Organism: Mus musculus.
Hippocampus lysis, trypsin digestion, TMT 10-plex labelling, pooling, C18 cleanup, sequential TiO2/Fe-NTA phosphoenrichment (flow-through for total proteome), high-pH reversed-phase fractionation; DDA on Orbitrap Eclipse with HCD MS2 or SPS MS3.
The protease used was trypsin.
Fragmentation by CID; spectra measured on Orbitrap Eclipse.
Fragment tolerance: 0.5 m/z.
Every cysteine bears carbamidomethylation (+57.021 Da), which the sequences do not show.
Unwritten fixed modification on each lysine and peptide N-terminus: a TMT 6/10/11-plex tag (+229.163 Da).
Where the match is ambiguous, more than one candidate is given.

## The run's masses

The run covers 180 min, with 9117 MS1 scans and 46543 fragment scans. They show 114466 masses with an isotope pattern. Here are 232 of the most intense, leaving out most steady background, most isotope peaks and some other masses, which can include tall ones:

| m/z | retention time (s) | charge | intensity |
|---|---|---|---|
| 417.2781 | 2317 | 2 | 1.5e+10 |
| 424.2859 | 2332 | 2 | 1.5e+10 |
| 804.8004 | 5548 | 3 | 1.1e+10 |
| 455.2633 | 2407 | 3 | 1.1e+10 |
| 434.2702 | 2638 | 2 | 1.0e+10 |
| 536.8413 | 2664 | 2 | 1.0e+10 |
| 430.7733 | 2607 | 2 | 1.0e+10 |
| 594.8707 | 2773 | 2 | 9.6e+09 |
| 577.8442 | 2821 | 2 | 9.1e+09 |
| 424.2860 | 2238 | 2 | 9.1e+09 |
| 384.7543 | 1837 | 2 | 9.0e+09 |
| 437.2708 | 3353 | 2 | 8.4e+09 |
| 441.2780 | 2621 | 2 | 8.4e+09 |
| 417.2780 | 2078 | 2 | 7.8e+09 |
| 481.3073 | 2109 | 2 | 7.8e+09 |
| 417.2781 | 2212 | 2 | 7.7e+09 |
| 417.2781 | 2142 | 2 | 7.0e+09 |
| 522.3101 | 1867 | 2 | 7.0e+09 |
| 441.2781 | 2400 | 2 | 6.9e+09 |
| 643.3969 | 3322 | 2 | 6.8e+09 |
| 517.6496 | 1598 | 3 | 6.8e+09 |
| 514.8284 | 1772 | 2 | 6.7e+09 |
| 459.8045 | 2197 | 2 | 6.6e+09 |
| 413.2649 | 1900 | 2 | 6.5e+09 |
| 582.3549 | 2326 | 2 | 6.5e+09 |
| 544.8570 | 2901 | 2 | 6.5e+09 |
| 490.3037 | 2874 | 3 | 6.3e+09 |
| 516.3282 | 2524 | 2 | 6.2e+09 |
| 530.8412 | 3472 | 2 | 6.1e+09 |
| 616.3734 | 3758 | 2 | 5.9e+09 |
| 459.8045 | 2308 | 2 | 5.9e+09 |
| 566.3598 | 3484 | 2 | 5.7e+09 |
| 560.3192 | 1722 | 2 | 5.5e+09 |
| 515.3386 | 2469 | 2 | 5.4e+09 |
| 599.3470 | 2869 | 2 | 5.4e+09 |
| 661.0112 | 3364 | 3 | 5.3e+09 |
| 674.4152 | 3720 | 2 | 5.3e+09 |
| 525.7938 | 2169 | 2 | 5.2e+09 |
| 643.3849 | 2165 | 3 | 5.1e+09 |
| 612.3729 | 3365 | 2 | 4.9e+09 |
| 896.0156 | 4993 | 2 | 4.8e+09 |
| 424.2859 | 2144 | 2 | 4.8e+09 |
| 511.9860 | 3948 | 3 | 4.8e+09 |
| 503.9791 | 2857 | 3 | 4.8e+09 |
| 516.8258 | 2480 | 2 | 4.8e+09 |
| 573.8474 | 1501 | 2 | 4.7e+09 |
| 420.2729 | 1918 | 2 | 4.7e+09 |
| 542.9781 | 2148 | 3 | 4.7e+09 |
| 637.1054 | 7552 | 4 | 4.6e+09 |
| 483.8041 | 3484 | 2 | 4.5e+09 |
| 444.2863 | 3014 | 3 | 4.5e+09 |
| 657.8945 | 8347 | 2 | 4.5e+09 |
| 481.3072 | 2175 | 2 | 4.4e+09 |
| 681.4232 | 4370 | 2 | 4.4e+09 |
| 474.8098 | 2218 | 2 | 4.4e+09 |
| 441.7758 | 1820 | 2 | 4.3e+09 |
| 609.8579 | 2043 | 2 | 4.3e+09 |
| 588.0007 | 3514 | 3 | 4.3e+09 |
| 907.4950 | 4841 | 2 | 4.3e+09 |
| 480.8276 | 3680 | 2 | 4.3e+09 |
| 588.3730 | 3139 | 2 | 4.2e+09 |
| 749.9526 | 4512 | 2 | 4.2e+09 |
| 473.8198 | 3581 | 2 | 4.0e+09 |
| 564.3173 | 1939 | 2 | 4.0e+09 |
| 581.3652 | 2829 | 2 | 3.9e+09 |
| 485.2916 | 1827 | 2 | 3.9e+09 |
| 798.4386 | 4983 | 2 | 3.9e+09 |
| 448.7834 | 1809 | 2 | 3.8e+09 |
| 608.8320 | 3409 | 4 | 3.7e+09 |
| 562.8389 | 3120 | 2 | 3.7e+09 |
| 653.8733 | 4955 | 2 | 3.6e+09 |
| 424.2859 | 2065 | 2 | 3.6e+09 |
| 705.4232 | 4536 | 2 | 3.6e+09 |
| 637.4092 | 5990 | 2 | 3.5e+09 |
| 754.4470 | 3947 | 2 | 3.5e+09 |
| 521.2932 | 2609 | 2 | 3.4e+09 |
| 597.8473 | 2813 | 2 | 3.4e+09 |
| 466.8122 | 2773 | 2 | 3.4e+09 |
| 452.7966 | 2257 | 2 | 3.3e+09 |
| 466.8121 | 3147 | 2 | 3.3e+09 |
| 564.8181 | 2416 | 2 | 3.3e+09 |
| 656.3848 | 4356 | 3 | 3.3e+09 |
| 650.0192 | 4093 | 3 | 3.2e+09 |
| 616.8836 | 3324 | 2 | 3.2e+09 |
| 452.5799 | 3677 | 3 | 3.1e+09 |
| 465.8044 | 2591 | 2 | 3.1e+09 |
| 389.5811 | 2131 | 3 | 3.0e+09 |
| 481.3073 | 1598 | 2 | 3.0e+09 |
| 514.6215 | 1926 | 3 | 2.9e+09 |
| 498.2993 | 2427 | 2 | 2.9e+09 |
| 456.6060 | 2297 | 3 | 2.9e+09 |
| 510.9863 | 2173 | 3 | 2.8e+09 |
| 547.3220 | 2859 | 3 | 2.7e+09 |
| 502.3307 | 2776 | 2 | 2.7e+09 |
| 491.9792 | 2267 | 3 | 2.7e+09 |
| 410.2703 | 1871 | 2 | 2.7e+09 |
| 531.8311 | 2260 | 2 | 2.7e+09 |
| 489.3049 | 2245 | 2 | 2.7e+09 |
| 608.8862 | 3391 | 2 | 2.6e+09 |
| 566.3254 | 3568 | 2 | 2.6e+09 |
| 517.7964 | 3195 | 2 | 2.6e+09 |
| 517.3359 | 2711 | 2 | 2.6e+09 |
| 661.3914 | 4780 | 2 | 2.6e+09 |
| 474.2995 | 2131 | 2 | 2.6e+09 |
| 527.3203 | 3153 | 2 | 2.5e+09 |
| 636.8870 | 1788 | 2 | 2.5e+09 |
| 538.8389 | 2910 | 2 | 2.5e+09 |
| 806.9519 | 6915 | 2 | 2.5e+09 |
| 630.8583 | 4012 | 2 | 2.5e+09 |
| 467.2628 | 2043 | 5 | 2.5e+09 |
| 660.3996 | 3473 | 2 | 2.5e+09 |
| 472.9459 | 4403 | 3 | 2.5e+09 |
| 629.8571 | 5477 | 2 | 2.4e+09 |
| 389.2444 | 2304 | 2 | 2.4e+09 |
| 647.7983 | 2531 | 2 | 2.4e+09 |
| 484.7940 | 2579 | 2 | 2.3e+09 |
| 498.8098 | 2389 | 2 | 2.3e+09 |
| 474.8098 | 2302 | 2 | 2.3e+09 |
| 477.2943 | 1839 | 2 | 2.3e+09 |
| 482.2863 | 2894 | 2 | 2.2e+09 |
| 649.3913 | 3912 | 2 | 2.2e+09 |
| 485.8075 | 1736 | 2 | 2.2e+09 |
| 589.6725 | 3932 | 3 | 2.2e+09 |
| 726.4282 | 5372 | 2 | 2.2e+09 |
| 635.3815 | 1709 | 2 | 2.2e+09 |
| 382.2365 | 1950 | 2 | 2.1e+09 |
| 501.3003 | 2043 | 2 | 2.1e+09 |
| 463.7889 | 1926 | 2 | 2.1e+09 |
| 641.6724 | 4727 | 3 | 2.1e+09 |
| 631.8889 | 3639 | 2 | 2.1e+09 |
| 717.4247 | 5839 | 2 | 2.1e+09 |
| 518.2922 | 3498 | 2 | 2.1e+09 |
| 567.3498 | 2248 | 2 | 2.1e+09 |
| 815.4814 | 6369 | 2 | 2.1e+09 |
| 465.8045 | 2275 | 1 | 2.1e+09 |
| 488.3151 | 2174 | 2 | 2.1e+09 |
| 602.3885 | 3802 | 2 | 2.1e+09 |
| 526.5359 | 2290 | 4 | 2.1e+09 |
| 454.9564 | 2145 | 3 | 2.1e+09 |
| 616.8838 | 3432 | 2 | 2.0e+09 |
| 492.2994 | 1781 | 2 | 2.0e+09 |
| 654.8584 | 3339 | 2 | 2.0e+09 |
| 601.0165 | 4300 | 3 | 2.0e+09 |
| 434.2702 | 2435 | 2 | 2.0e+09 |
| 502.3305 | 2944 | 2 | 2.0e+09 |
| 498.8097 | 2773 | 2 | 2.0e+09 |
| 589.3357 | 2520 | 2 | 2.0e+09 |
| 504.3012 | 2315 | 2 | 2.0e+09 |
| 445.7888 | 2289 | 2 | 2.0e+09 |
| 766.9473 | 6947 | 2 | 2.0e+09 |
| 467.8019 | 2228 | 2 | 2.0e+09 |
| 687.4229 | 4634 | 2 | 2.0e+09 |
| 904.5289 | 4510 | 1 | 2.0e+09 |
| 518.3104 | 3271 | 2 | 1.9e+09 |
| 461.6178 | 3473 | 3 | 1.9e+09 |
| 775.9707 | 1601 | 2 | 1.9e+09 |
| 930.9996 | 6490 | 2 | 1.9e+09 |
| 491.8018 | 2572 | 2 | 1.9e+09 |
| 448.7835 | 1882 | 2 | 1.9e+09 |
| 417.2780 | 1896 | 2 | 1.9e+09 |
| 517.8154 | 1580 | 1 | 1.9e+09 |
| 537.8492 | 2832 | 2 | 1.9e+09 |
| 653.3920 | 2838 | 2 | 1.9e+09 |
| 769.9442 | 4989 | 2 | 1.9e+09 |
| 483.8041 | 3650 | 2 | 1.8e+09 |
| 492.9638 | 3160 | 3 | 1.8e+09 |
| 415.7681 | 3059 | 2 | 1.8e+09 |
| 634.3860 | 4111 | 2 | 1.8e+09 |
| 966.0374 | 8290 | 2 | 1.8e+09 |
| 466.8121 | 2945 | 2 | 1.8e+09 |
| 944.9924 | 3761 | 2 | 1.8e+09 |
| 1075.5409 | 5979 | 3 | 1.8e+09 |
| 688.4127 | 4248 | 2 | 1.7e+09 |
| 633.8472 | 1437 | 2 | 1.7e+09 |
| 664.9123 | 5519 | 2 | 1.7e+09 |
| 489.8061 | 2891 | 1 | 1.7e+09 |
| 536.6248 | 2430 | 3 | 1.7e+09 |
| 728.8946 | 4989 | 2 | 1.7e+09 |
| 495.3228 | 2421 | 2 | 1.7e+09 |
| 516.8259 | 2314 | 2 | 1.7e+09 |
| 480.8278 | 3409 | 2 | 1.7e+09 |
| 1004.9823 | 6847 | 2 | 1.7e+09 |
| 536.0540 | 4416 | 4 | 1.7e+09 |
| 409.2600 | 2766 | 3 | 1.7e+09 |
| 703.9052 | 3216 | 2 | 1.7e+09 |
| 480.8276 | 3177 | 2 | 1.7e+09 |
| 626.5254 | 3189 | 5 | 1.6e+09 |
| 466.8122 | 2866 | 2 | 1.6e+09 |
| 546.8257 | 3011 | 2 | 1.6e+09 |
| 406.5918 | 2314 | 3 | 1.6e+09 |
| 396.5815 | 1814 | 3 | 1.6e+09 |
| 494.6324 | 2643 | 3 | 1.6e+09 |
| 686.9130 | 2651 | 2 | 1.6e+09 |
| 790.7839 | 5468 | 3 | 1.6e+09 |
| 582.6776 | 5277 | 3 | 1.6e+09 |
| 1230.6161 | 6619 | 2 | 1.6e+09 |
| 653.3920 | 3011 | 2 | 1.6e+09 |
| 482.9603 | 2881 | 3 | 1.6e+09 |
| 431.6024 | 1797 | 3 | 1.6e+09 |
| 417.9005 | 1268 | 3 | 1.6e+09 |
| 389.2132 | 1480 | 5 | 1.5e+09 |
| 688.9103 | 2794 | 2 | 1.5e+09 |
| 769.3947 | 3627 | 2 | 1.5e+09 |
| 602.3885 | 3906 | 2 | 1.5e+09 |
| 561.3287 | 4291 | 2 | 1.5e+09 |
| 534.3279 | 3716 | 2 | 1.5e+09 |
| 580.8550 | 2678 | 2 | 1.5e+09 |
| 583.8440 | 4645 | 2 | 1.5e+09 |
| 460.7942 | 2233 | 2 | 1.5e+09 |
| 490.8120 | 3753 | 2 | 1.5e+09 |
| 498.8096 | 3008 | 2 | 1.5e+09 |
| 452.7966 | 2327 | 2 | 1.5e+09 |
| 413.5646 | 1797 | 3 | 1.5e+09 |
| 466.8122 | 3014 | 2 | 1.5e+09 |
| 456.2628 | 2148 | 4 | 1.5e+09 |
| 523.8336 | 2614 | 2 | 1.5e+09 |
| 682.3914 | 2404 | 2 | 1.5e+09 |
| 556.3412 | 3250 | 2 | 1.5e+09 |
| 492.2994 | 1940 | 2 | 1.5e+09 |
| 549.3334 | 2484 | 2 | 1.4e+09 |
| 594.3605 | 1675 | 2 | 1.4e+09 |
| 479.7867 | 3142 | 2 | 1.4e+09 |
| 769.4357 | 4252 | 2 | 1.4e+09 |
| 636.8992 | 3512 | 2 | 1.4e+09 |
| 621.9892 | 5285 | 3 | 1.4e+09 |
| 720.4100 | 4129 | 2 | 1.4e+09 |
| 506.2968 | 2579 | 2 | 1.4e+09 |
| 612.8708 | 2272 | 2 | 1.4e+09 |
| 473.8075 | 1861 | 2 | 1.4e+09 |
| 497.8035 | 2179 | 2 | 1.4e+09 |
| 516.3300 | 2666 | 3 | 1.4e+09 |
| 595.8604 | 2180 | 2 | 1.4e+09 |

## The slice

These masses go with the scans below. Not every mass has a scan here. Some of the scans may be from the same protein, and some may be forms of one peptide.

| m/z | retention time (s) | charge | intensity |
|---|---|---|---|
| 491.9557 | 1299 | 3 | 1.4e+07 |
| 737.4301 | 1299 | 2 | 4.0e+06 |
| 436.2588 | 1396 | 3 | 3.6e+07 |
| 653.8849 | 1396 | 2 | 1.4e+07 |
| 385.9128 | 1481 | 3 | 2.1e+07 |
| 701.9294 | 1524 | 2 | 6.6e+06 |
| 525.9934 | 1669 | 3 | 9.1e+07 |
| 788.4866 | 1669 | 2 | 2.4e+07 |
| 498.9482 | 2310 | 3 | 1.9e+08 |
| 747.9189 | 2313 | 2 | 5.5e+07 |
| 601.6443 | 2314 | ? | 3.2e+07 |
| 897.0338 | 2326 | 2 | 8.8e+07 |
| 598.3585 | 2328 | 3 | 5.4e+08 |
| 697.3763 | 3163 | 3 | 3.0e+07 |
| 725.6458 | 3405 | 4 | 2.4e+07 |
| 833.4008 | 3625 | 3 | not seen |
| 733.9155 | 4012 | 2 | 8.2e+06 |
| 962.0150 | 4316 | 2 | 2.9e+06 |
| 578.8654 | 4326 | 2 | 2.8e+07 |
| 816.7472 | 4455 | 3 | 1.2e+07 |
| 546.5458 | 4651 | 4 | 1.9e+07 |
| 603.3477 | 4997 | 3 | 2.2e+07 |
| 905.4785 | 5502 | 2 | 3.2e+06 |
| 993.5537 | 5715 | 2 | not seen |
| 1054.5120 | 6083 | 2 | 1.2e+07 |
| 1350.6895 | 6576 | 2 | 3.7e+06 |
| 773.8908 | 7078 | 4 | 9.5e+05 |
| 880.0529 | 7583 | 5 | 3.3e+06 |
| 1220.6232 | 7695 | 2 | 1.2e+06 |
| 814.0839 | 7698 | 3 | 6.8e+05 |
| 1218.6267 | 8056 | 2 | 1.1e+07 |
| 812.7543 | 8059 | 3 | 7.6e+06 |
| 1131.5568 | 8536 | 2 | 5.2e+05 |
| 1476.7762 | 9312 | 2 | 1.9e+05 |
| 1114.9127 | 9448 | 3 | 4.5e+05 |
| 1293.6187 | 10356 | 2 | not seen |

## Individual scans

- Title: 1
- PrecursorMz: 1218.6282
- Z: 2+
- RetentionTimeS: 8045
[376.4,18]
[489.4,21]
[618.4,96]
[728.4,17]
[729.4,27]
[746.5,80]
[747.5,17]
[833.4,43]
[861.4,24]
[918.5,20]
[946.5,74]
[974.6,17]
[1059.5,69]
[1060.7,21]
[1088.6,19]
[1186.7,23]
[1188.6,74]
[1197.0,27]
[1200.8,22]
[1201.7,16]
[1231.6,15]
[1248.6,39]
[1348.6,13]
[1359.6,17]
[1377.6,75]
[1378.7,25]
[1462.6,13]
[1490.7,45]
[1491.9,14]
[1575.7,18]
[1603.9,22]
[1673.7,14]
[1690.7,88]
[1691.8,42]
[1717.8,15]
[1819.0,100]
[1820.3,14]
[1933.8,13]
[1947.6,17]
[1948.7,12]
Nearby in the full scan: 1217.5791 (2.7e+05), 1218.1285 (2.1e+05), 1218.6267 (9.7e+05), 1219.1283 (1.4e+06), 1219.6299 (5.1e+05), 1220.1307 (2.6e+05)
Labelled peaks: y1 (376.4); y2 (489.4); y3 or b3 (618.4); y4-H2O (728.4); y4-NH3 (729.4); y4 (746.5); y4+i (747.5); b5 (833.4); y5 (861.4); a6 (918.5); b6 (946.5); y6 (974.6); b7 (1059.5); y7 (1088.6); b8 (1188.6); y8-NH3 (1231.6); y8 (1248.6); b9 (1348.6); y9-H2O (1359.6); y9 (1377.6); y9+i (1378.7); b10 (1462.6); y10 (1490.7); y10+i (1491.9); b11 (1575.7); y11 (1603.9); b12-NH3 (1673.7); b12 (1690.7); b12+i (1691.8); y12 (1717.8); y13 (1819.0); y14 (1933.8)
Candidate: SWDTNLIECNLDQELK
Certainty: confident, 99%
From: Microtubule-associated protein 1B (Map1b, P14873)

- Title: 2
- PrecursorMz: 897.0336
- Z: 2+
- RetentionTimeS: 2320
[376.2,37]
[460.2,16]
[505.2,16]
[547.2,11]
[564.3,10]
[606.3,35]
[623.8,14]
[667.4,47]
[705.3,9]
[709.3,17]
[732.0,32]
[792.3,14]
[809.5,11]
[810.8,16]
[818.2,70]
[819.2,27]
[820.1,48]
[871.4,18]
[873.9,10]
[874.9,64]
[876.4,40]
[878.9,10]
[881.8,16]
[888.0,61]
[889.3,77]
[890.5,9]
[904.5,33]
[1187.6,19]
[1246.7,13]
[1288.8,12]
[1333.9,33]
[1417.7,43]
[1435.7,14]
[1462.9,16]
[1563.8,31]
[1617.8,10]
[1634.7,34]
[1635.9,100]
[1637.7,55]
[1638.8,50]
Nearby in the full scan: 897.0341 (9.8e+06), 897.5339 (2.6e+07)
Labelled peaks: y1 (376.2); b2 (460.2); y2 (505.2); b3 (547.2); y3 (606.3); y7(2+) (623.8); y8(2+) (667.4); y4 (705.3); b9(2+) (709.3); y9(2+) (732.0); y5 (792.3); y6-H2O (871.4); a4 (876.4); precursor-H2O(2+) (888.0); y6 (889.3); y6+i (890.5); b4 (904.5); b7 (1187.6); y7 (1246.7); b8 (1288.8); y8 (1333.9); b9 (1417.7); y9 (1462.9)
Candidate: TESKPSVTEK
Certainty: confident, 99%
From: Microtubule-associated protein 1B (Map1b, P14873)

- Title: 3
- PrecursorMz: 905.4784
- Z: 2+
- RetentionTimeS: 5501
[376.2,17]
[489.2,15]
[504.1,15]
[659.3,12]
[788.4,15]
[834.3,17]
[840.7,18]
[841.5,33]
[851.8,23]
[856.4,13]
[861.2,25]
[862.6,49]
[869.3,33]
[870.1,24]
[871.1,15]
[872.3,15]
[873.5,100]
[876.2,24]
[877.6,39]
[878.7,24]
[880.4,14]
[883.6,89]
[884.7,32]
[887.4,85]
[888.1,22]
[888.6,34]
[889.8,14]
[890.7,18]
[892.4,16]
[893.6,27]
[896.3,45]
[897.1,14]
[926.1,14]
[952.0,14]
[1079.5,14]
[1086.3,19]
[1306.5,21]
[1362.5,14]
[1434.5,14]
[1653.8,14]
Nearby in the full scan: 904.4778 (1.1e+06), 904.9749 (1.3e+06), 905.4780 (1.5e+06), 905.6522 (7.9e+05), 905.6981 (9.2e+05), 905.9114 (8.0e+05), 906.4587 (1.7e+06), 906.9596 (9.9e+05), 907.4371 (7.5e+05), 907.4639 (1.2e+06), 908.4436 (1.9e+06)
Labelled peaks: b3 (489.2); y4 or y8(2+) (504.1); b5 (659.3); precursor-H2O(2+) (896.3); b11 (1306.5)
Candidate: TSAVASGLQFDVETR
Certainty: tentative, 60%
Not ruled out: something else, tentative, 40%
From: WD repeat and FYVE domain-containing protein 2 (Wdfy2, Q8BUB4), if the peptide is right

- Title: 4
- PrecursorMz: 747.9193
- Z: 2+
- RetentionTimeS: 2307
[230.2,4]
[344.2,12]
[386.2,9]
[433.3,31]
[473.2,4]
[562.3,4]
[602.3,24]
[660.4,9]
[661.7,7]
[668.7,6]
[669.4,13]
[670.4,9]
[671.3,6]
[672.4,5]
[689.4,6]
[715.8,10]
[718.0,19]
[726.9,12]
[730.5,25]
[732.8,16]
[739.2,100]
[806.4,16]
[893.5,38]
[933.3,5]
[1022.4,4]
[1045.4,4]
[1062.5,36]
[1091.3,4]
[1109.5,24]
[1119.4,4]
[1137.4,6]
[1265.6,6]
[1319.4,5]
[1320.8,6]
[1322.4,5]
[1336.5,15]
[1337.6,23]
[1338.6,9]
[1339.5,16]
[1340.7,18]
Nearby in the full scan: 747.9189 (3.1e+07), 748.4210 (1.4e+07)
Labelled peaks: b1 (386.2); y2 (433.3); b2 (473.2); y3 (562.3); b3 (602.3); b4 (689.4); precursor-H2O(2+) (739.2); y5 (806.4); y6 (893.5); y7 (1022.4); b7-NH3 (1045.4); b7 (1062.5); y8 (1109.5); b8 (1119.4)
Candidate: RSESPFEGK
Certainty: confident, 99%
From: Microtubule-associated protein 1B (Map1b, P14873)

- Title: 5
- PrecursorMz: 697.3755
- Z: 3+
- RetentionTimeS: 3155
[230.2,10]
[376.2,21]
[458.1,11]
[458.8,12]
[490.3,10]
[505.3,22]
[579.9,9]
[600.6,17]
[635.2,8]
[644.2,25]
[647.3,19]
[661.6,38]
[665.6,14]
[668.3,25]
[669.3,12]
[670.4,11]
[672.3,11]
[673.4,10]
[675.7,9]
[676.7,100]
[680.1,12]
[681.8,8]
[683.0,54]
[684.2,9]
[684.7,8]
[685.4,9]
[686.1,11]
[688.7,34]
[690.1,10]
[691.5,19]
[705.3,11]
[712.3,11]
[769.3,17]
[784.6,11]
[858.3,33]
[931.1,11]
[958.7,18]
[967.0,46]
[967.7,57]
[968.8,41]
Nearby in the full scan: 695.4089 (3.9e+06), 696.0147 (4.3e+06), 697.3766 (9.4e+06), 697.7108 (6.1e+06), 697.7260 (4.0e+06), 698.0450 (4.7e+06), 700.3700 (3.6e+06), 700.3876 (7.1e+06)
Labelled peaks: y1 (376.2); y2 (505.3); b10(2+) (661.6); y3 (668.3); y3+i (669.3); b4-NH3 (672.3); precursor-H2O(3+) (691.5); b11(2+) (712.3); y4 (769.3); b13(2+) (858.3)
Candidate: TTRTPEVSGYTYEK
Certainty: fairly confident, 90%
From: Microtubule-associated protein 1B (Map1b, P14873)

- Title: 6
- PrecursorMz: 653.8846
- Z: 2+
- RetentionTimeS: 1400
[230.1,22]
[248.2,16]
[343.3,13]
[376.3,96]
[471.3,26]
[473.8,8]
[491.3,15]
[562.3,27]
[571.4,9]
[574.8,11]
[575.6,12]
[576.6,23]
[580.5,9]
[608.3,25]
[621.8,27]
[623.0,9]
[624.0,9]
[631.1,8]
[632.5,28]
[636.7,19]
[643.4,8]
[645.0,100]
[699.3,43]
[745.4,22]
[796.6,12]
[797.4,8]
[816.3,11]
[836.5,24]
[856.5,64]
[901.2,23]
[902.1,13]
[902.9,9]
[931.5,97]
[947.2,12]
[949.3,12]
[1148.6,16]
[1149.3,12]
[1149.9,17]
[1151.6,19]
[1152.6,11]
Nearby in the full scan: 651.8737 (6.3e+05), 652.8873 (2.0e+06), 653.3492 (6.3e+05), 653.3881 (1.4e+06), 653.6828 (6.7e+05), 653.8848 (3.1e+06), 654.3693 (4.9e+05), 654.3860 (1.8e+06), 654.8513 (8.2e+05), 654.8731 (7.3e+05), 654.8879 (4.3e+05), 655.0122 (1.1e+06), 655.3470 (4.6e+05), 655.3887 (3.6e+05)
Labelled peaks: b1 (343.3); y1 (376.3); b2 (471.3); y2 (491.3); y3 (562.3); a3 (580.5); b3 (608.3); precursor-H2O(2+) (645.0); y4 (699.3); b4 (745.4); y5 (836.5); b6 (931.5)
Candidate: LQHHADK
Certainty: confident, 99%
From: Triple functional domain protein (Trio, Q0KL02)

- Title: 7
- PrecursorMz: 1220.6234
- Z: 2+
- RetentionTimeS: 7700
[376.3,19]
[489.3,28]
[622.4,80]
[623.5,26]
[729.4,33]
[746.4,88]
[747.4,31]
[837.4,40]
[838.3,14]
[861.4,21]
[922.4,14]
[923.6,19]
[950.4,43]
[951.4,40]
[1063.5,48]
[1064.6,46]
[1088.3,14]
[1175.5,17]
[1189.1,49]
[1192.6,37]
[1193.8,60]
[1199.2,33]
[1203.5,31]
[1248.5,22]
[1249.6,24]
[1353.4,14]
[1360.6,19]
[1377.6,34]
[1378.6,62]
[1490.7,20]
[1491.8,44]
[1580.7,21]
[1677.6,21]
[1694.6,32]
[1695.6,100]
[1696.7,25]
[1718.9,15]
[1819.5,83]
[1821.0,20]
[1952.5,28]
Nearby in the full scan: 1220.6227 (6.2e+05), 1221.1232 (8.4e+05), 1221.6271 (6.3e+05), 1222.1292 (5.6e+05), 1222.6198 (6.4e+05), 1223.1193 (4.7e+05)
Against scan 1, the neutral mass is about 3.99 Da heavier. The peaks in common include that scan's y1, y2, y4, y5, y8, y9 and y10. Shifted by that mass: that scan's b5 to 837.4, b6 to 950.4, b7 to 1063.5, b8 to 1192.6.
Labelled peaks: y1 (376.3); y2 (489.3); b3 (622.4); b3+i (623.5); y4-NH3 (729.4); y4 (746.4); y4+i (747.4); b5 (837.4); b5+i (838.3); y5 (861.4); a6 (922.4); b6 (950.4); b7 (1063.5); b8-NH3 (1175.5); b8 (1192.6); y8 (1248.5); y9-NH3 (1360.6); y9 (1377.6); y10 (1490.7); b12-NH3 (1677.6)
Candidate: SW(kyn)DTNLIECNLDQELK
Certainty: fairly confident, 85%
Not ruled out: something else, doubtful, 15%
From: Microtubule-associated protein 1B (Map1b, P14873)

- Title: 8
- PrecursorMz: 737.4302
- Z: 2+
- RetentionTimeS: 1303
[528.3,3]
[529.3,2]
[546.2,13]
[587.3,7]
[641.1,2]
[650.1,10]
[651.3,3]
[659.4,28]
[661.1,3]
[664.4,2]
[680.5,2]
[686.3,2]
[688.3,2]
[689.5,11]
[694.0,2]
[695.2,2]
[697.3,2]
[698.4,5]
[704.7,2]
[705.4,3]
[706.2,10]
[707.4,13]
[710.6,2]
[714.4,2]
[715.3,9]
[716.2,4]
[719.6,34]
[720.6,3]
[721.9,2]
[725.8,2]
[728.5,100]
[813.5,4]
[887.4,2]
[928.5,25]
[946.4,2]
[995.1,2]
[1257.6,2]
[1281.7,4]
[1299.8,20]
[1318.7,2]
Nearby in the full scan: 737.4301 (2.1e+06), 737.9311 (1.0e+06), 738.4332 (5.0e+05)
Labelled peaks: y4-H2O (528.3); y4 (546.2); b1 (587.3); y5 (661.1); precursor-H2O(2+) (728.5); b3 (813.5); y7 (887.4); b4 (928.5); b7-H2O (1281.7); b7 (1299.8)
Candidate: KPEDTNRR
Certainty: fairly confident, 95%
From: Scaffold protein ILK (Ilk, O55222)

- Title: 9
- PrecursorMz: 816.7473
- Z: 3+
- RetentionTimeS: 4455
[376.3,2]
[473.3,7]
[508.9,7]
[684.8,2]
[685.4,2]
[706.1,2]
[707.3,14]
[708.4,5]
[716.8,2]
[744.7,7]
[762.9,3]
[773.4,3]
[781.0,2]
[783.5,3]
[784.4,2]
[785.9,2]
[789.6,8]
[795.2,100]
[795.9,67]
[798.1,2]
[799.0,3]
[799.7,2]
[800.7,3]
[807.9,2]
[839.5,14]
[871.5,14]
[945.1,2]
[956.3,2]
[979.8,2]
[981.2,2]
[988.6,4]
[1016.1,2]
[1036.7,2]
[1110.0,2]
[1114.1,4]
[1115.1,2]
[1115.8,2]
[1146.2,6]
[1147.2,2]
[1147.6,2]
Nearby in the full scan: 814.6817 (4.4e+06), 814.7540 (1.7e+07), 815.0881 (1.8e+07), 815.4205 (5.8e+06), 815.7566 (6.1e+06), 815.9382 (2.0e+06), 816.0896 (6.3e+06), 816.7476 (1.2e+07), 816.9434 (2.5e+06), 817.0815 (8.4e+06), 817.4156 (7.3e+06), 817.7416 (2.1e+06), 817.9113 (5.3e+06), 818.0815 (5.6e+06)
Labelled peaks: y1 (376.3); y2 (473.3); y7(2+) (508.9); y4 (707.3); y4+i (708.4); b13(2+) (871.5); b14(2+) (945.1); b15(2+) (988.6)
Candidate: EECPRPM(ox)SISPPDFSPK
Certainty: fairly confident, 90%
From: Microtubule-associated protein 1B (Map1b, P14873)

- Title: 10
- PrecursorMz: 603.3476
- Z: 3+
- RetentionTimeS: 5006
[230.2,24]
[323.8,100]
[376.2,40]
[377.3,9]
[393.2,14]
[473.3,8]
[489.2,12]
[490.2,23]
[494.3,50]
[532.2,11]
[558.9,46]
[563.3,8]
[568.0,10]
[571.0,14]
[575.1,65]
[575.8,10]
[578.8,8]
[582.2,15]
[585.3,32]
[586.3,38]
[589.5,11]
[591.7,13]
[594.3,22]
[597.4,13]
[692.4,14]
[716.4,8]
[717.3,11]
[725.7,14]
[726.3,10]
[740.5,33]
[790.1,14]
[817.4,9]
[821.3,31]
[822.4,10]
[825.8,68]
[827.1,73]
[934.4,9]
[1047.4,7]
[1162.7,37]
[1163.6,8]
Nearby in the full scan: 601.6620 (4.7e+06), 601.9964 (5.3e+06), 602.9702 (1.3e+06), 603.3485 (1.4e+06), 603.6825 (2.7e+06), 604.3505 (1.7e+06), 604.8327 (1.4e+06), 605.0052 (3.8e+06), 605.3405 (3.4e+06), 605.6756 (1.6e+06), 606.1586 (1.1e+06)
Labelled peaks: y3(2+) (323.8); y1 (376.2); y1+i (377.3); y6(2+) (494.3); y2 (532.2); y7(2+) (558.9); b3 (563.3); b8(2+) (582.2); precursor-H2O(3+) (597.4); b4 (692.4); b10(2+) (717.3); y10(2+) (740.5); b5 (821.3); b5+i (822.4); b6 (934.4); b7 (1047.4); b8 (1162.7); b8+i (1163.6)
Candidate: VAYEELLDNRK
Certainty: confident, 99%
From: Isoform 2 of Seizure 6-like protein 2 (Sez6l2, Q4V9Z5-2) (or a close relative)

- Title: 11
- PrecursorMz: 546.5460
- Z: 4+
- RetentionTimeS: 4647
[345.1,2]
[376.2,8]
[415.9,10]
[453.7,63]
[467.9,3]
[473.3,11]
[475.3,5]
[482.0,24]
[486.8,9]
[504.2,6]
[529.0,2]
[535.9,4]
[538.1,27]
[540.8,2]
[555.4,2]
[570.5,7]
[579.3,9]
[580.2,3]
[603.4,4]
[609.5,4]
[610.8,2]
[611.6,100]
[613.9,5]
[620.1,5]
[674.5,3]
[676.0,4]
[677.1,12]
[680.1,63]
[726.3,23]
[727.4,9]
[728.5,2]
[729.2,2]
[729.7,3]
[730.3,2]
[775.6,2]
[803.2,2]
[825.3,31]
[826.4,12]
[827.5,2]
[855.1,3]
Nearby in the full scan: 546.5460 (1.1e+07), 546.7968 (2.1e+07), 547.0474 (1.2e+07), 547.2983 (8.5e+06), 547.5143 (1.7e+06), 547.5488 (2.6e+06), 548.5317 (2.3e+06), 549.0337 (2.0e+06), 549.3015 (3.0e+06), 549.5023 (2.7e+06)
Labelled peaks: b1 (345.1); y1 (376.2); y6(2+) (415.9); y10(3+) (453.7); y7(2+) (473.3); y2 (475.3); b6(2+) (482.0); y11(3+) (486.8); y8(2+) (538.1); b3 (579.3); b3+i (580.2); y9(2+) (611.6); y5 (674.5); b9(2+) (677.1); y10(2+) (680.1); b4 (726.3); b4+i (727.4); b5 (825.3); b5+i (826.4)
Candidate: DYAFVHFEDRGAAVK
Certainty: confident, 99%
From: Heterogeneous nuclear ribonucleoprotein Q (Hnrnpr, Q8VHM5)

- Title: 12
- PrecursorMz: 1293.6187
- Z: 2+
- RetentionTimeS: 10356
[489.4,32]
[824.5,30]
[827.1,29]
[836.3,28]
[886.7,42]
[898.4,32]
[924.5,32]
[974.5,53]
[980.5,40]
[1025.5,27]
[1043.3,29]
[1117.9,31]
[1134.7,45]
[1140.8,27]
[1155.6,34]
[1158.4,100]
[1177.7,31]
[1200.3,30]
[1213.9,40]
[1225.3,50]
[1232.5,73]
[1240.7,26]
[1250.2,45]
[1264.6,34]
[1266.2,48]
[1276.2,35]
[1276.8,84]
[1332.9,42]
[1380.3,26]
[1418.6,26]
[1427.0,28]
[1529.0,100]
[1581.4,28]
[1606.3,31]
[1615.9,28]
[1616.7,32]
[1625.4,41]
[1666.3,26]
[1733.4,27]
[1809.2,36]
Labelled peaks: none
Candidate: unassigned

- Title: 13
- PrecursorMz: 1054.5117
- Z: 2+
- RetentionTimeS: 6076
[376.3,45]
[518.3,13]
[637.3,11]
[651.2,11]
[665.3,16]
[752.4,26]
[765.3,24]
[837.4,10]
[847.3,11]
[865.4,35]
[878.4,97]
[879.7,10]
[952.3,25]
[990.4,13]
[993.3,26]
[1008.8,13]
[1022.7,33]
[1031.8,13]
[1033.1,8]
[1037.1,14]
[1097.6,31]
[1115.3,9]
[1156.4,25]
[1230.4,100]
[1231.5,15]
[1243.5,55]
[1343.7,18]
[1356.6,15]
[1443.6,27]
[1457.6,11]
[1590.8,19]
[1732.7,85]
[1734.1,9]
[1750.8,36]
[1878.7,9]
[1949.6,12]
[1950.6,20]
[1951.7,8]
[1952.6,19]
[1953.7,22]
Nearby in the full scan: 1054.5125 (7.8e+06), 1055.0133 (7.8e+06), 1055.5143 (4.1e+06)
Labelled peaks: y1 (376.3); b2 (518.3); a3 (637.3); y3 (651.2); b3 (665.3); b4 (752.4); y4 (765.3); a5 (837.4); b5-H2O (847.3); b5 (865.4); y5 (878.4); b6 (952.3); y6 (993.3); b7-H2O (1097.6); b7 (1115.3); y7 (1156.4); b8 (1230.4); b8+i (1231.5); y8 (1243.5); b9 (1343.7); y9 (1356.6); y10 (1443.6); b10 (1457.6); y11 (1590.8); b12 (1732.7); y12 (1750.8)
Candidate: QCFSLSYDLNCDK
Certainty: confident, 99%
From: Mitofusin-2 (Mfn2, Q80U63)

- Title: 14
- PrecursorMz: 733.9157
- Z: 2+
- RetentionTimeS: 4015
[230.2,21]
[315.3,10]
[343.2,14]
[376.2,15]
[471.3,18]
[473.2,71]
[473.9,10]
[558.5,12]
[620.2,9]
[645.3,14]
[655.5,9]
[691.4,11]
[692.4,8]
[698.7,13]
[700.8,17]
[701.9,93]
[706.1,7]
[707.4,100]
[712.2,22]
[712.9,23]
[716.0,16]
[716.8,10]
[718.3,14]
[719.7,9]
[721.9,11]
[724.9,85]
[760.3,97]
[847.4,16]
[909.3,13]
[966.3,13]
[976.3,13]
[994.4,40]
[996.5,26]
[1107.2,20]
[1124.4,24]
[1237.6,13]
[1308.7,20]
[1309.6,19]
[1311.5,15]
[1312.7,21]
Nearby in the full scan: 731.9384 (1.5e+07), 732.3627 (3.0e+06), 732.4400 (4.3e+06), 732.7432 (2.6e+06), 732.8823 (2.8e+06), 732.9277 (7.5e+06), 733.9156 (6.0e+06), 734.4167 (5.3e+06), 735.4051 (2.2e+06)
Labelled peaks: a1 (315.3); b1 (343.2); y1 (376.2); b2 (471.3); y2 (473.2); b3 (558.5); y3 (620.2); b4 (645.3); y4 (707.4); precursor-H2O(2+) (724.9); b5 (760.3); b6 (847.4); y6 (909.3); b7-H2O (976.3); b7 (994.4); y7 (996.5); y8 (1124.4)
Candidate: IQSSDSFPK
Certainty: confident, 99%
From: Triple functional domain protein (Trio, Q0KL02)

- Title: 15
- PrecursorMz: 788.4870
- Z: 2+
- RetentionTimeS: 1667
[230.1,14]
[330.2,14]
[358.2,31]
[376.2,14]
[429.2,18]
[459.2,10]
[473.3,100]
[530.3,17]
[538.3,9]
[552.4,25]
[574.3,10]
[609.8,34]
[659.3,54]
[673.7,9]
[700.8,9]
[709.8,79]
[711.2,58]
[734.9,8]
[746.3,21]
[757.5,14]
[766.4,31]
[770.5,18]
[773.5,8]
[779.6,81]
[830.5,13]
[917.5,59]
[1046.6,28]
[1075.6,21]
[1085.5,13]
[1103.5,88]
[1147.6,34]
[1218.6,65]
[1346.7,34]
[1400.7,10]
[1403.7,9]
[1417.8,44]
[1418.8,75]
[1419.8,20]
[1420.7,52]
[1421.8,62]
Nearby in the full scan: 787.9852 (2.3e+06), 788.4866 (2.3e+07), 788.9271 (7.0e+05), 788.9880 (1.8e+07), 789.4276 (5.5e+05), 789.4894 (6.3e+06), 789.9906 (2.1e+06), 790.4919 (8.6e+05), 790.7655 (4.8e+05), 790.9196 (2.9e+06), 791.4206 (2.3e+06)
Labelled peaks: a1 (330.2); b1 or y1-H2O (358.2); y1 (376.2); b2 (429.2); y4(2+) (459.2); y2 (473.3); b3 (530.3); b6(2+) (552.4); y6(2+) (574.3); y7(2+) (609.8); b4 (659.3); b5 (746.3); precursor-H2O(2+) (779.6); y3 (830.5); y4 (917.5); y5 (1046.6); a6 (1075.6); b6-H2O (1085.5); b6 (1103.5); y6 (1147.6); y7 (1218.6)
Candidate: QATESKPK
Certainty: confident, 99%
From: Microtubule-associated protein 1B (Map1b, P14873)

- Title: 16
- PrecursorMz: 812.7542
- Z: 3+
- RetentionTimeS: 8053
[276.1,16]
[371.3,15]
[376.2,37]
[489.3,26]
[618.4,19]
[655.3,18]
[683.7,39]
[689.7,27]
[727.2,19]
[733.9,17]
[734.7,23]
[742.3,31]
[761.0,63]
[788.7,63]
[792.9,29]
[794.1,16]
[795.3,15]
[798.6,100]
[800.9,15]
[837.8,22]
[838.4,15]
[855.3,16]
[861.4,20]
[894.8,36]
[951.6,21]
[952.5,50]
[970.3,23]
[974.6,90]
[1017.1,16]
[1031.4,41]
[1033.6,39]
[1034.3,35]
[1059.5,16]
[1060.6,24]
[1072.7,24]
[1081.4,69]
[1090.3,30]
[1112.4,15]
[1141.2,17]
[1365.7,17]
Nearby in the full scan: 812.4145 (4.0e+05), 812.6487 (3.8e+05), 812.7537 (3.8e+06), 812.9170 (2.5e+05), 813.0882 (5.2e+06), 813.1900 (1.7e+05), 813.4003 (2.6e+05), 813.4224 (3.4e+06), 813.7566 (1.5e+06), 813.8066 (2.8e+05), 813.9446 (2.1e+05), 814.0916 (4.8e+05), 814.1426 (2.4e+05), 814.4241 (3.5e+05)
Same neutral mass as scan 1, at another charge and at about the same time. Recurring here: that scan's b7, y1, y2 and y5.
Labelled peaks: y1 (376.2); y2 (489.3); y3 (618.4); y9(2+) (689.7); b11(2+) (788.7); y5 (861.4); y6 or b14(2+) (974.6); b15(2+) (1031.4); b7 (1059.5); y15(2+) (1060.6)
Candidate: SWDTNLIECNLDQELK
Certainty: fairly confident, 90%
From: Microtubule-associated protein 1B (Map1b, P14873)

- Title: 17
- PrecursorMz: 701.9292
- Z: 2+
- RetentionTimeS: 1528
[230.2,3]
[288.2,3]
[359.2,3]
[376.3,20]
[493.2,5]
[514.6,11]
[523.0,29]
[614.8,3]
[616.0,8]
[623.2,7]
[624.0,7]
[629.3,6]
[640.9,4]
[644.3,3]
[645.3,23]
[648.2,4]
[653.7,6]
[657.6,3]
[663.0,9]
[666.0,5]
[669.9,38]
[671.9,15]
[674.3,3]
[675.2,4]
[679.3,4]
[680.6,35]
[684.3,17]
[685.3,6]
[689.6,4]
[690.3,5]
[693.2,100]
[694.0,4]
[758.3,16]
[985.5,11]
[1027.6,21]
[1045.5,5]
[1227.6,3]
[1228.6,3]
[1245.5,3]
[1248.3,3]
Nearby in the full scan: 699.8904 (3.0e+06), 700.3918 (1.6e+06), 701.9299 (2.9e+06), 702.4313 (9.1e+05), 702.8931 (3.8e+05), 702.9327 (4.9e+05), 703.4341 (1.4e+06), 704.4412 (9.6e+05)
Labelled peaks: y1 (376.3); y6(2+) (523.0); b3 (629.3); y3 (645.3); precursor-H2O(2+) (693.2); b4 (758.3); b6 (1027.6)
Candidate: ERNELRK
Certainty: tentative, 55%
Not ruled out: EERNIKR, doubtful, 5%; something else, tentative, 40%
Different peptides fit this precursor.
From: Phenylalanine--tRNA ligase alpha subunit (Farsa, Q8C0C7) (or a close relative), if the peptide is right

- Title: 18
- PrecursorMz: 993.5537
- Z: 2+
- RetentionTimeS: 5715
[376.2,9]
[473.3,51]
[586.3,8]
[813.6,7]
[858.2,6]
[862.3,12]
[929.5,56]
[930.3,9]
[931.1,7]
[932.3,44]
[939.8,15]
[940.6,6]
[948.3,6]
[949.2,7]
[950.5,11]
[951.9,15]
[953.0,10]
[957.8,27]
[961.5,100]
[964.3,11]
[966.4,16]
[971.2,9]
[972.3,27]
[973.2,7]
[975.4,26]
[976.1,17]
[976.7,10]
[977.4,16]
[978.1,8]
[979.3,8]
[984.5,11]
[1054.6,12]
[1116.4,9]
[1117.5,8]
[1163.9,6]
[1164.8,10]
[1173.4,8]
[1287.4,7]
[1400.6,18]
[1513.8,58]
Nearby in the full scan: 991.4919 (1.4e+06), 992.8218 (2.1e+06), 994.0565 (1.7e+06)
Labelled peaks: y1 (376.2); y2 (473.3); y3 (586.3); y5 (813.6); b8 (932.3); precursor-H2O(2+) (984.5); y7 (1054.6); b10 (1173.4); b11 (1287.4); b12 (1400.6); b13 (1513.8)
Candidate: NSGSGNADLQNLLPK
Certainty: fairly confident, 90%
From: Triple functional domain protein (Trio, Q0KL02)

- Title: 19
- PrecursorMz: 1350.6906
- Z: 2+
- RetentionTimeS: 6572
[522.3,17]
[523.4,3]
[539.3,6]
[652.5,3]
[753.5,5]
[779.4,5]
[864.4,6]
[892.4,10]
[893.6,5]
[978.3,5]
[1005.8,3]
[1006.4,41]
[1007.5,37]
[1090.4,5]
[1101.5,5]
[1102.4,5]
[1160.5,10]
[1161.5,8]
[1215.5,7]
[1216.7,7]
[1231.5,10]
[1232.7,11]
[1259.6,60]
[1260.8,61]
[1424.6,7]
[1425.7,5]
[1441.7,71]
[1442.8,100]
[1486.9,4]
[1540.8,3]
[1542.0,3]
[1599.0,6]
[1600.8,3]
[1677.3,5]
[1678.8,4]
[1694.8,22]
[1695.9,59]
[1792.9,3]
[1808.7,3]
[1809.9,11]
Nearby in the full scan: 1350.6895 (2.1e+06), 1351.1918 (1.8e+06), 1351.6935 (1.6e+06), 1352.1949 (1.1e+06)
Labelled peaks: b2 or y2-NH3 (522.3); y2 (539.3); y3 (652.5); y4 (753.5); b4 (779.4); b5 (892.4); a6 (978.3); b6 (1006.4); y7 (1101.5); b8 (1160.5); b8+i (1161.5); y8 (1215.5); a9 (1231.5); b9 (1259.6); y10-NH3 (1424.6); y10-NH3+i (1425.7); y10 (1441.7); y11 (1540.8); y13 (1694.8)
Candidate: YEPCLNPGVPENGYQTLYK
Certainty: confident, 99%
From: Isoform 2 of Seizure 6-like protein 2 (Sez6l2, Q4V9Z5-2) (or a close relative)

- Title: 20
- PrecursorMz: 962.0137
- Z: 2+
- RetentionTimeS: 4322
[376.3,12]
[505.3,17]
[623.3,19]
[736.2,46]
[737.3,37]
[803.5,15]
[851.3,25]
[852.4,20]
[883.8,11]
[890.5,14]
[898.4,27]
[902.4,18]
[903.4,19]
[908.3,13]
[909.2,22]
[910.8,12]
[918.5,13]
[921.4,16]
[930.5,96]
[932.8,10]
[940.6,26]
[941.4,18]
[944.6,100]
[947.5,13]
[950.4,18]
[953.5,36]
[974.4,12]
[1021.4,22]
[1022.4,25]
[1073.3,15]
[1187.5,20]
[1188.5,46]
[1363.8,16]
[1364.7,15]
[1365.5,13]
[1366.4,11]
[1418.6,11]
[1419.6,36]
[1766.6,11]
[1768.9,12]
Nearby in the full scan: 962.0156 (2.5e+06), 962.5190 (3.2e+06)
Labelled peaks: y1 (376.3); b3 (505.3); y3 (623.3); y4 (736.2); b6 (803.5); y5 (851.3); b7 (902.4); y6 (950.4); y7 (1021.4); b10 (1187.5); y11 (1418.6)
Candidate: TSSPNSVAVDICSK
Certainty: confident, 99%
From: HEAT repeat-containing protein 3 (Heatr3, Q8BQM4)

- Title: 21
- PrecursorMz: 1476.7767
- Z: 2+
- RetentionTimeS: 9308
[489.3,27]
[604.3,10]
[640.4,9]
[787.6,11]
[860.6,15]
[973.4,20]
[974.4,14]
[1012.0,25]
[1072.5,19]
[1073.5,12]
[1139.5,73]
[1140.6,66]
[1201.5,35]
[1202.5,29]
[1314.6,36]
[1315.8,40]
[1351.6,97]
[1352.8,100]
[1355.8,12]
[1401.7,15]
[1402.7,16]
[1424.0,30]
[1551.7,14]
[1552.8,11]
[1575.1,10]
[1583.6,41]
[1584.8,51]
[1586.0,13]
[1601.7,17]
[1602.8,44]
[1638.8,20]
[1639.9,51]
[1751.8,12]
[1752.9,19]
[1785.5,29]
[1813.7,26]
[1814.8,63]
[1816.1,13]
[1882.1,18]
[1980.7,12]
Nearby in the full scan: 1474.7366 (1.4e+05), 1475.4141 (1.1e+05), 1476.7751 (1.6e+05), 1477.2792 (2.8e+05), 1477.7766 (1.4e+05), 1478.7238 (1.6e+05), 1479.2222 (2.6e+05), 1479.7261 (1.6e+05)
Labelled peaks: y2 (489.3); y3 (604.3); b4 (640.4); b7 (973.4); b7+i (974.4); b8 (1072.5); b8+i (1073.5); y8 (1139.5); y8+i (1140.6); b9 (1201.5); b9+i (1202.5); b10 (1314.6); y10 (1351.6); y10+i (1352.8); b11 (1401.7); b11+i (1402.7); y12 (1551.7); y12+i (1552.8); b13 (1601.7); y13 (1638.8); y14 (1751.8); b15 (1813.7)
Candidate: ALPEFGEVEISSLPDGTTFEDIK
Certainty: confident, 99%
From: Transcription factor RFX3 (Rfx3, P48381)

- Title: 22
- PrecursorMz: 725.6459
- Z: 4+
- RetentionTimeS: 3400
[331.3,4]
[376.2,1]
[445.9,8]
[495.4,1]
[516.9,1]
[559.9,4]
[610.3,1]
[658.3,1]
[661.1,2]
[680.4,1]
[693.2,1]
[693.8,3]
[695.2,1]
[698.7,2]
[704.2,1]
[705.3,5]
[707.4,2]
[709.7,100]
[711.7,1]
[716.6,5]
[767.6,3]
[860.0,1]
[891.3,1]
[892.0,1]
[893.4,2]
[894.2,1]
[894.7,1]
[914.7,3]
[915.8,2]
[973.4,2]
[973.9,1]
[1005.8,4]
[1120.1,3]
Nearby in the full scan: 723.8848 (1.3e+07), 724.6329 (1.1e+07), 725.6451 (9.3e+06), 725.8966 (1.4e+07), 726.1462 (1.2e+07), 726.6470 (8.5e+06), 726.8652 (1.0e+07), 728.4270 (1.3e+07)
Labelled peaks: y3(2+) (331.3); b6(2+) (559.9); y12(2+) (767.6); b17(2+) (1120.1)
Candidate: KTSDVETM(ox)SSQSALALDERK
Certainty: fairly confident, 90%
From: Microtubule-associated protein 1B (Map1b, P14873)

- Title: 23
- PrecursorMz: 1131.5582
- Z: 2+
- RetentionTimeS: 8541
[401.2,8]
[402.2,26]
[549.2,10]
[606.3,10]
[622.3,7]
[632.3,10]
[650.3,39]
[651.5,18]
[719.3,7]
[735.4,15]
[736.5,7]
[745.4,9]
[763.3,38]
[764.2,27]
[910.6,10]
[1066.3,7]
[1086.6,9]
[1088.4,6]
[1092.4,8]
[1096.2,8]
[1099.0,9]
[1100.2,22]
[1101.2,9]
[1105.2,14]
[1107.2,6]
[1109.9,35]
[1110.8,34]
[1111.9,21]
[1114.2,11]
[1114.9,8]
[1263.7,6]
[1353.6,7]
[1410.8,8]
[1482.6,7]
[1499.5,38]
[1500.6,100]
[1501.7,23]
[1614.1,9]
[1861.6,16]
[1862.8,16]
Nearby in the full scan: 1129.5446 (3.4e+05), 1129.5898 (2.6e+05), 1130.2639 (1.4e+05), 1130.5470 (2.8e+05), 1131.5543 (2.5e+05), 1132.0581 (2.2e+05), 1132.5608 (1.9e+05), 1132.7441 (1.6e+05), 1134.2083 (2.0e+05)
Labelled peaks: y3 (401.2); b2 (402.2); b3 (549.2); a4 (622.3); b4-H2O (632.3); b4 (650.3); a5 (735.4); b5-H2O (745.4); b5 (763.3); y8 (910.6); y13-NH3 (1482.6); y13 (1499.5); b15 (1861.6)
Candidate: GDFTIPCDCGPPLSDLLR
Certainty: fairly confident, 90%
From: Serine/threonine-protein kinase STK11 (Stk11, Q9WTK7)

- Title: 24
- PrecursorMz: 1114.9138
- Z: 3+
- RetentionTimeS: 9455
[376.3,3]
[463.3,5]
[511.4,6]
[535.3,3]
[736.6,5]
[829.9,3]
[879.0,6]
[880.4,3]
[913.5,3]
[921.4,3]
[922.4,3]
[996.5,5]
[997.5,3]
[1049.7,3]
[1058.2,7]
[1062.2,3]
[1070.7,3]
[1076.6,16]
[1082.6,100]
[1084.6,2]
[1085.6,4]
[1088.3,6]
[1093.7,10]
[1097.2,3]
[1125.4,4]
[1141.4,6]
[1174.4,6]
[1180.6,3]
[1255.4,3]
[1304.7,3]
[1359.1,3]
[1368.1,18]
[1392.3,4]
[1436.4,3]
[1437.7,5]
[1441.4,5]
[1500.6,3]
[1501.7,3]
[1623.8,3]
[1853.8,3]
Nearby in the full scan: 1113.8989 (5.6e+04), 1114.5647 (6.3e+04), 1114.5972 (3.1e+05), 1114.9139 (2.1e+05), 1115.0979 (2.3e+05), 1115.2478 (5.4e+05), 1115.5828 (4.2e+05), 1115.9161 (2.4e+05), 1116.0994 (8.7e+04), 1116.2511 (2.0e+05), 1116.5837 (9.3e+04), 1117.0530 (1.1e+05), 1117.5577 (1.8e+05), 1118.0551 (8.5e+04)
Labelled peaks: y1 (376.3); y2 (463.3); b3-H3PO4 (511.4); y5 (736.6); b14-H3PO4(2+) (829.9); b16-H3PO4(2+) (921.4); y7 (996.5); y7+i (997.5); precursor-H3PO4(3+) (1082.6); y8-H2O (1093.7); b19-H3PO4(2+) (1125.4); y19(2+) (1141.4); b19(2+) (1174.4); b21-H3PO4(2+) (1255.4); y23(2+) (1368.1); y11 (1500.6); y11+i (1501.7)
Candidate: VLS(ph)PLRSPPLLGSESPYEDFLSADSK
Certainty: tentative, 55%
Not ruled out: VLSPLRS(ph)PPLLGSESPYEDFLSADSK, doubtful, 15%; VLSPLRSPPLLGSES(ph)PYEDFLSADSK, doubtful, 10%; VLSPLRSPPLLGS(ph)ESPYEDFLSADSK, doubtful, 5%; something else, doubtful, 15%
The fragments leave the site open.
From: Microtubule-associated protein 1B (Map1b, P14873)

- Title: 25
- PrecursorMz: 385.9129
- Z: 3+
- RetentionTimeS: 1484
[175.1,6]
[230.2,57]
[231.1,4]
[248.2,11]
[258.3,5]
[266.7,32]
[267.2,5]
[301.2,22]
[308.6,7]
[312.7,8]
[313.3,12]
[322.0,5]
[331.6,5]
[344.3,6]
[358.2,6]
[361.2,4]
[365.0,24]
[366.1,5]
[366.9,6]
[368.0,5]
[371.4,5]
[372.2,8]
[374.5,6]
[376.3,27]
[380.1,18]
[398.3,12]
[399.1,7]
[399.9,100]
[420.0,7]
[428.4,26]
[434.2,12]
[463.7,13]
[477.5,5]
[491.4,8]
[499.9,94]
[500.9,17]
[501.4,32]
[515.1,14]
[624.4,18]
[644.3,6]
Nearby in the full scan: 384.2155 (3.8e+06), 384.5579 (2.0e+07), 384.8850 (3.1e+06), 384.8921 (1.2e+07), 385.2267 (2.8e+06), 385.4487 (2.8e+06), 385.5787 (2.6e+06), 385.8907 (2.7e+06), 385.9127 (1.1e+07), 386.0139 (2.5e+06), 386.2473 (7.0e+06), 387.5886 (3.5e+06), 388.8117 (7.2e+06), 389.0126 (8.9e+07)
Labelled peaks: b3(2+) (230.2); b1 (301.2); b5-H2O(2+) (313.3); a2 (344.3); b2 (372.2); precursor-H2O(3+) (380.1); y6(2+) (428.4)
Candidate: AASALKH
Certainty: tentative, 50%
Not ruled out: something else, tentative, 50%
From: E74-like factor 2 (Elf2, V9GXK9), if the peptide is right

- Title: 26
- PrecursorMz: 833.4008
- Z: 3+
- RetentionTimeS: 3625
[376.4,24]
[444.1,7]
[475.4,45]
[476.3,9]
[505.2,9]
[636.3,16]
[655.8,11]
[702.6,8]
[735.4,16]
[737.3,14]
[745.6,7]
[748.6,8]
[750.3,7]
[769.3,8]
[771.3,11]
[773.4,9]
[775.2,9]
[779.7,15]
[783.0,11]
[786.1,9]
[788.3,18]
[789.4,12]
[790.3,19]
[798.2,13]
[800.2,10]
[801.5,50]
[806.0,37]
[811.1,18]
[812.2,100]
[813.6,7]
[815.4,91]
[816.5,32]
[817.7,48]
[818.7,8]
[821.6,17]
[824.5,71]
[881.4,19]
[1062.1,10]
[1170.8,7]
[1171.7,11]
Labelled peaks: y1 (376.4); b6(2+) (444.1); y2 (505.2); y3 (636.3); b11(2+) (735.4); y4 (737.3); y11(2+) (806.0); b13(2+) (881.4); b16(2+) (1062.1)
Candidate: TTRSPDTSAYCYETMEK
Certainty: fairly confident, 90%
From: Microtubule-associated protein 1B (Map1b, P14873)

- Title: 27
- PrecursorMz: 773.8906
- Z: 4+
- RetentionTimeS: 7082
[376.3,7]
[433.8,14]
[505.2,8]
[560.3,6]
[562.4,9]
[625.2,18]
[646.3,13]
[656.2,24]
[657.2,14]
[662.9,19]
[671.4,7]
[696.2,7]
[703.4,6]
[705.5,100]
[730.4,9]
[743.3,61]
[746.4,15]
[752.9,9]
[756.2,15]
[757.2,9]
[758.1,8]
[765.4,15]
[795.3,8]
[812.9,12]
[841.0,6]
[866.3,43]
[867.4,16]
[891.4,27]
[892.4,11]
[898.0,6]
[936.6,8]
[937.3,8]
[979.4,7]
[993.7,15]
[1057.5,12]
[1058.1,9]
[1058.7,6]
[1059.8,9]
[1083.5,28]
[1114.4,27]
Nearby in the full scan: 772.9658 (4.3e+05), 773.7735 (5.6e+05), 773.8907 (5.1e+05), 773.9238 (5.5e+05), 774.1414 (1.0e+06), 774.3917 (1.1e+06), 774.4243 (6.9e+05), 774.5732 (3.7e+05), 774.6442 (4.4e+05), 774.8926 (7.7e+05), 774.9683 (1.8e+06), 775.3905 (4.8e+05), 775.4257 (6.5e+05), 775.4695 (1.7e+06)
Labelled peaks: y7(2+) (433.8); b14(3+) (625.2); y11(2+) (646.3); b15(3+) (662.9); b16(3+) (705.5); b17(3+) (743.3); y13(2+) (746.4); b10(2+) (752.9); y14(2+) (795.3); y7 (866.3); y7+i (867.4); b21(3+) (898.0); b14(2+) (937.3); y8 (979.4); b15(2+) (993.7); b16(2+) (1057.5); b17(2+) (1114.4)
Candidate: DQHDTFFLRDPAEALQLPM(ox)GYVQR
Certainty: fairly confident, 90%
From: Phenylalanine--tRNA ligase alpha subunit (Farsa, Q8C0C7)

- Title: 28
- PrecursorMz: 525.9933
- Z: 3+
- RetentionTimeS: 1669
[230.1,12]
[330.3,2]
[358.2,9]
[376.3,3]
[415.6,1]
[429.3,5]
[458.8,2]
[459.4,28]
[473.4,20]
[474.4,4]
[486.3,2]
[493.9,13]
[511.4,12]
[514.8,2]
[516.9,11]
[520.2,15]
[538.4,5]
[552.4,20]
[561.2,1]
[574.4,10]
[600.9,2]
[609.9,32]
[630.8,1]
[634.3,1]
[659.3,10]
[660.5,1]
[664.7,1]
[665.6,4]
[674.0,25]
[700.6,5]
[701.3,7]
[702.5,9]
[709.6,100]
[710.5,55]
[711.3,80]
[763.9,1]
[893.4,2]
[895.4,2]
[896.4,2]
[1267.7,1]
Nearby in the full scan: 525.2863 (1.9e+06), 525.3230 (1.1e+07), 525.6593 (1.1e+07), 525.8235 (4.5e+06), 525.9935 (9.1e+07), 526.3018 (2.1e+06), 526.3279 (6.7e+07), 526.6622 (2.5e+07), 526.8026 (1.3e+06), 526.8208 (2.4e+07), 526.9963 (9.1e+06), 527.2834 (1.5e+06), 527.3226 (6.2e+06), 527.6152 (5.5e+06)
Same neutral mass as scan 15, at another charge and at about the same time. Recurring here: scan 15's b2, b4, b6(2+), y1, y2, y4(2+), y6(2+) and y7(2+).
Labelled peaks: b1 (358.2); y1 (376.3); b2 (429.3); y4(2+) (459.4); y2 (473.4); y2+i (474.4); y5-H2O(2+) (514.8); precursor-H2O(3+) (520.2); b6(2+) (552.4); y6(2+) (574.4); y7(2+) (609.9); b4 (659.3)
Candidate: QATESKPK
Certainty: confident, 99%
From: Microtubule-associated protein 1B (Map1b, P14873)

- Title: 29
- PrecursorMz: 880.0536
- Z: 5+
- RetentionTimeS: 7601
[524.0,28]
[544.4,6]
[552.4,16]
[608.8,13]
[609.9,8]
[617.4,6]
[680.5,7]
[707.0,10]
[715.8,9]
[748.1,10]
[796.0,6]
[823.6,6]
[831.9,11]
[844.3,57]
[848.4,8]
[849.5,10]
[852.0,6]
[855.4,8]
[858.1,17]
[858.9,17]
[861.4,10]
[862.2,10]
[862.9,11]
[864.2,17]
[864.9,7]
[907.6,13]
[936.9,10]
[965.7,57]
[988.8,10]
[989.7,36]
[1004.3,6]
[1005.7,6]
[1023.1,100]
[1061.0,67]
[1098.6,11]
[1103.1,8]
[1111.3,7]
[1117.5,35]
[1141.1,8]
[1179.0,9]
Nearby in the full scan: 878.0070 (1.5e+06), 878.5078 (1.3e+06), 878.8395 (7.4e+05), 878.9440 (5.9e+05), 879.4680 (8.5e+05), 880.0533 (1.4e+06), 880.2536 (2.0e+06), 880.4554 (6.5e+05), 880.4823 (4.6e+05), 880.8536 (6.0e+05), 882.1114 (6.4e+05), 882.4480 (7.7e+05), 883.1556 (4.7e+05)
Labelled peaks: b8(2+) (524.0); b9(2+) (552.4); b4 (617.4); b6-NH3 (844.3); b6 (861.4); y20(3+) (907.6); y22(3+) (965.7); y23(3+) (989.7); y24(3+) (1023.1); y25(3+) (1061.0); y26(3+) (1098.6); y27(3+) (1117.5); y28(3+) (1141.1)
Candidate: NGESMLNAGLITASSLQEAEQLQREHEQFQHAIEK selected as M+1
Certainty: fairly confident, 90%
From: Triple functional domain protein (Trio, Q0KL02)

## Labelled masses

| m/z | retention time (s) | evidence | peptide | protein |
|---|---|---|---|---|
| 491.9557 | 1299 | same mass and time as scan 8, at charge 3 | KPEDTNRR | Ilk |
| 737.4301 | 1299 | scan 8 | KPEDTNRR | Ilk |
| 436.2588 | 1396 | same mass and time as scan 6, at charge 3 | LQHHADK | Trio |
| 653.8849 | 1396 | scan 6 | LQHHADK | Trio |
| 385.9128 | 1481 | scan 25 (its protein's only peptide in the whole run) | AASALKH (only a guess) | Elf2, if the peptide is right (rests on one peptide) |
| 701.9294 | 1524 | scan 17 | ERNELRK (uncertain) | Farsa (or a close relative), if the peptide is right |
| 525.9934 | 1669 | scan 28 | QATESKPK | Map1b |
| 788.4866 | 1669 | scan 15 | QATESKPK | Map1b |
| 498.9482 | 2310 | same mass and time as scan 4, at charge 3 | RSESPFEGK | Map1b |
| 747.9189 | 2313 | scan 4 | RSESPFEGK | Map1b |
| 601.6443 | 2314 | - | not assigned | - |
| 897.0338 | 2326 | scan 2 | TESKPSVTEK | Map1b |
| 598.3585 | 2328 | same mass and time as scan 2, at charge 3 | TESKPSVTEK | Map1b |
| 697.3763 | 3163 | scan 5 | TTRTPEVSGYTYEK | Map1b |
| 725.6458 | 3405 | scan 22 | KTSDVETM(ox)SSQSALALDERK | Map1b |
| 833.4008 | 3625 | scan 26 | TTRSPDTSAYCYETMEK | Map1b |
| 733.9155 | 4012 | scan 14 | IQSSDSFPK | Trio |
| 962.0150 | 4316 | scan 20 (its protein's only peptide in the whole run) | TSSPNSVAVDICSK | Heatr3 (rests on one peptide) |
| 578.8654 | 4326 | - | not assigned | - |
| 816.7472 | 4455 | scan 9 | EECPRPM(ox)SISPPDFSPK | Map1b |
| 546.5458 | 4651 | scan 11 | DYAFVHFEDRGAAVK | Hnrnpr |
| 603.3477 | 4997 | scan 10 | VAYEELLDNRK | Sez6l2 (or a close relative) |
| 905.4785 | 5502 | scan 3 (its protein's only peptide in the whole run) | TSAVASGLQFDVETR (uncertain) | Wdfy2, if the peptide is right (rests on one peptide) |
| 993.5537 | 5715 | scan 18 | NSGSGNADLQNLLPK | Trio |
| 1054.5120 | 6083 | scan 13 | QCFSLSYDLNCDK | Mfn2 |
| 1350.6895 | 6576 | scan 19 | YEPCLNPGVPENGYQTLYK | Sez6l2 (or a close relative) |
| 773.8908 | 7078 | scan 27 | DQHDTFFLRDPAEALQLPM(ox)GYVQR | Farsa |
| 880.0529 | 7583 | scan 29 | NGESMLNAGLITASSLQEAEQLQREHEQFQHAIEK selected as M+1 | Trio |
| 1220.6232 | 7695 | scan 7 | SW(kyn)DTNLIECNLDQELK | Map1b |
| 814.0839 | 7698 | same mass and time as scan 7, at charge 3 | SW(kyn)DTNLIECNLDQELK | Map1b |
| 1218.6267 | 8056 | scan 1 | SWDTNLIECNLDQELK | Map1b |
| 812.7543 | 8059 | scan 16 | SWDTNLIECNLDQELK | Map1b |
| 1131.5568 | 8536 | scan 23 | GDFTIPCDCGPPLSDLLR | Stk11 |
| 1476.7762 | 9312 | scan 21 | ALPEFGEVEISSLPDGTTFEDIK | Rfx3 |
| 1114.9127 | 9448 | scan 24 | VLS(ph)PLRSPPLLGSESPYEDFLSADSK (site uncertain) | Map1b |
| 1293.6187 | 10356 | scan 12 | not assigned | - |

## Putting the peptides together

- Scans 1, 2, 4, 5, 7, 9, 15, 16, 22, 24, 26 and 28: 9 peptides of Microtubule-associated protein 1B (Map1b, P14873). These scans cover residues 65-80, 596-605, 624-631, 1389-1414, 1419-1427, 1472-1491, 1607-1623, 1959-1972 and 2027-2043 of its 2464 residues.
- Scans 6, 14, 18 and 29: 4 peptides of Triple functional domain protein (Trio, Q0KL02). These scans cover residues 286-294, 296-310, 828-834 and 925-959 of its 3102 residues.
- Scans 10 and 19: 2 peptides of Isoform 2 of Seizure 6-like protein 2 (Sez6l2, Q4V9Z5-2). These scans cover residues 768-786 and 830-840 of its 923 residues. Each could also come from a close relative.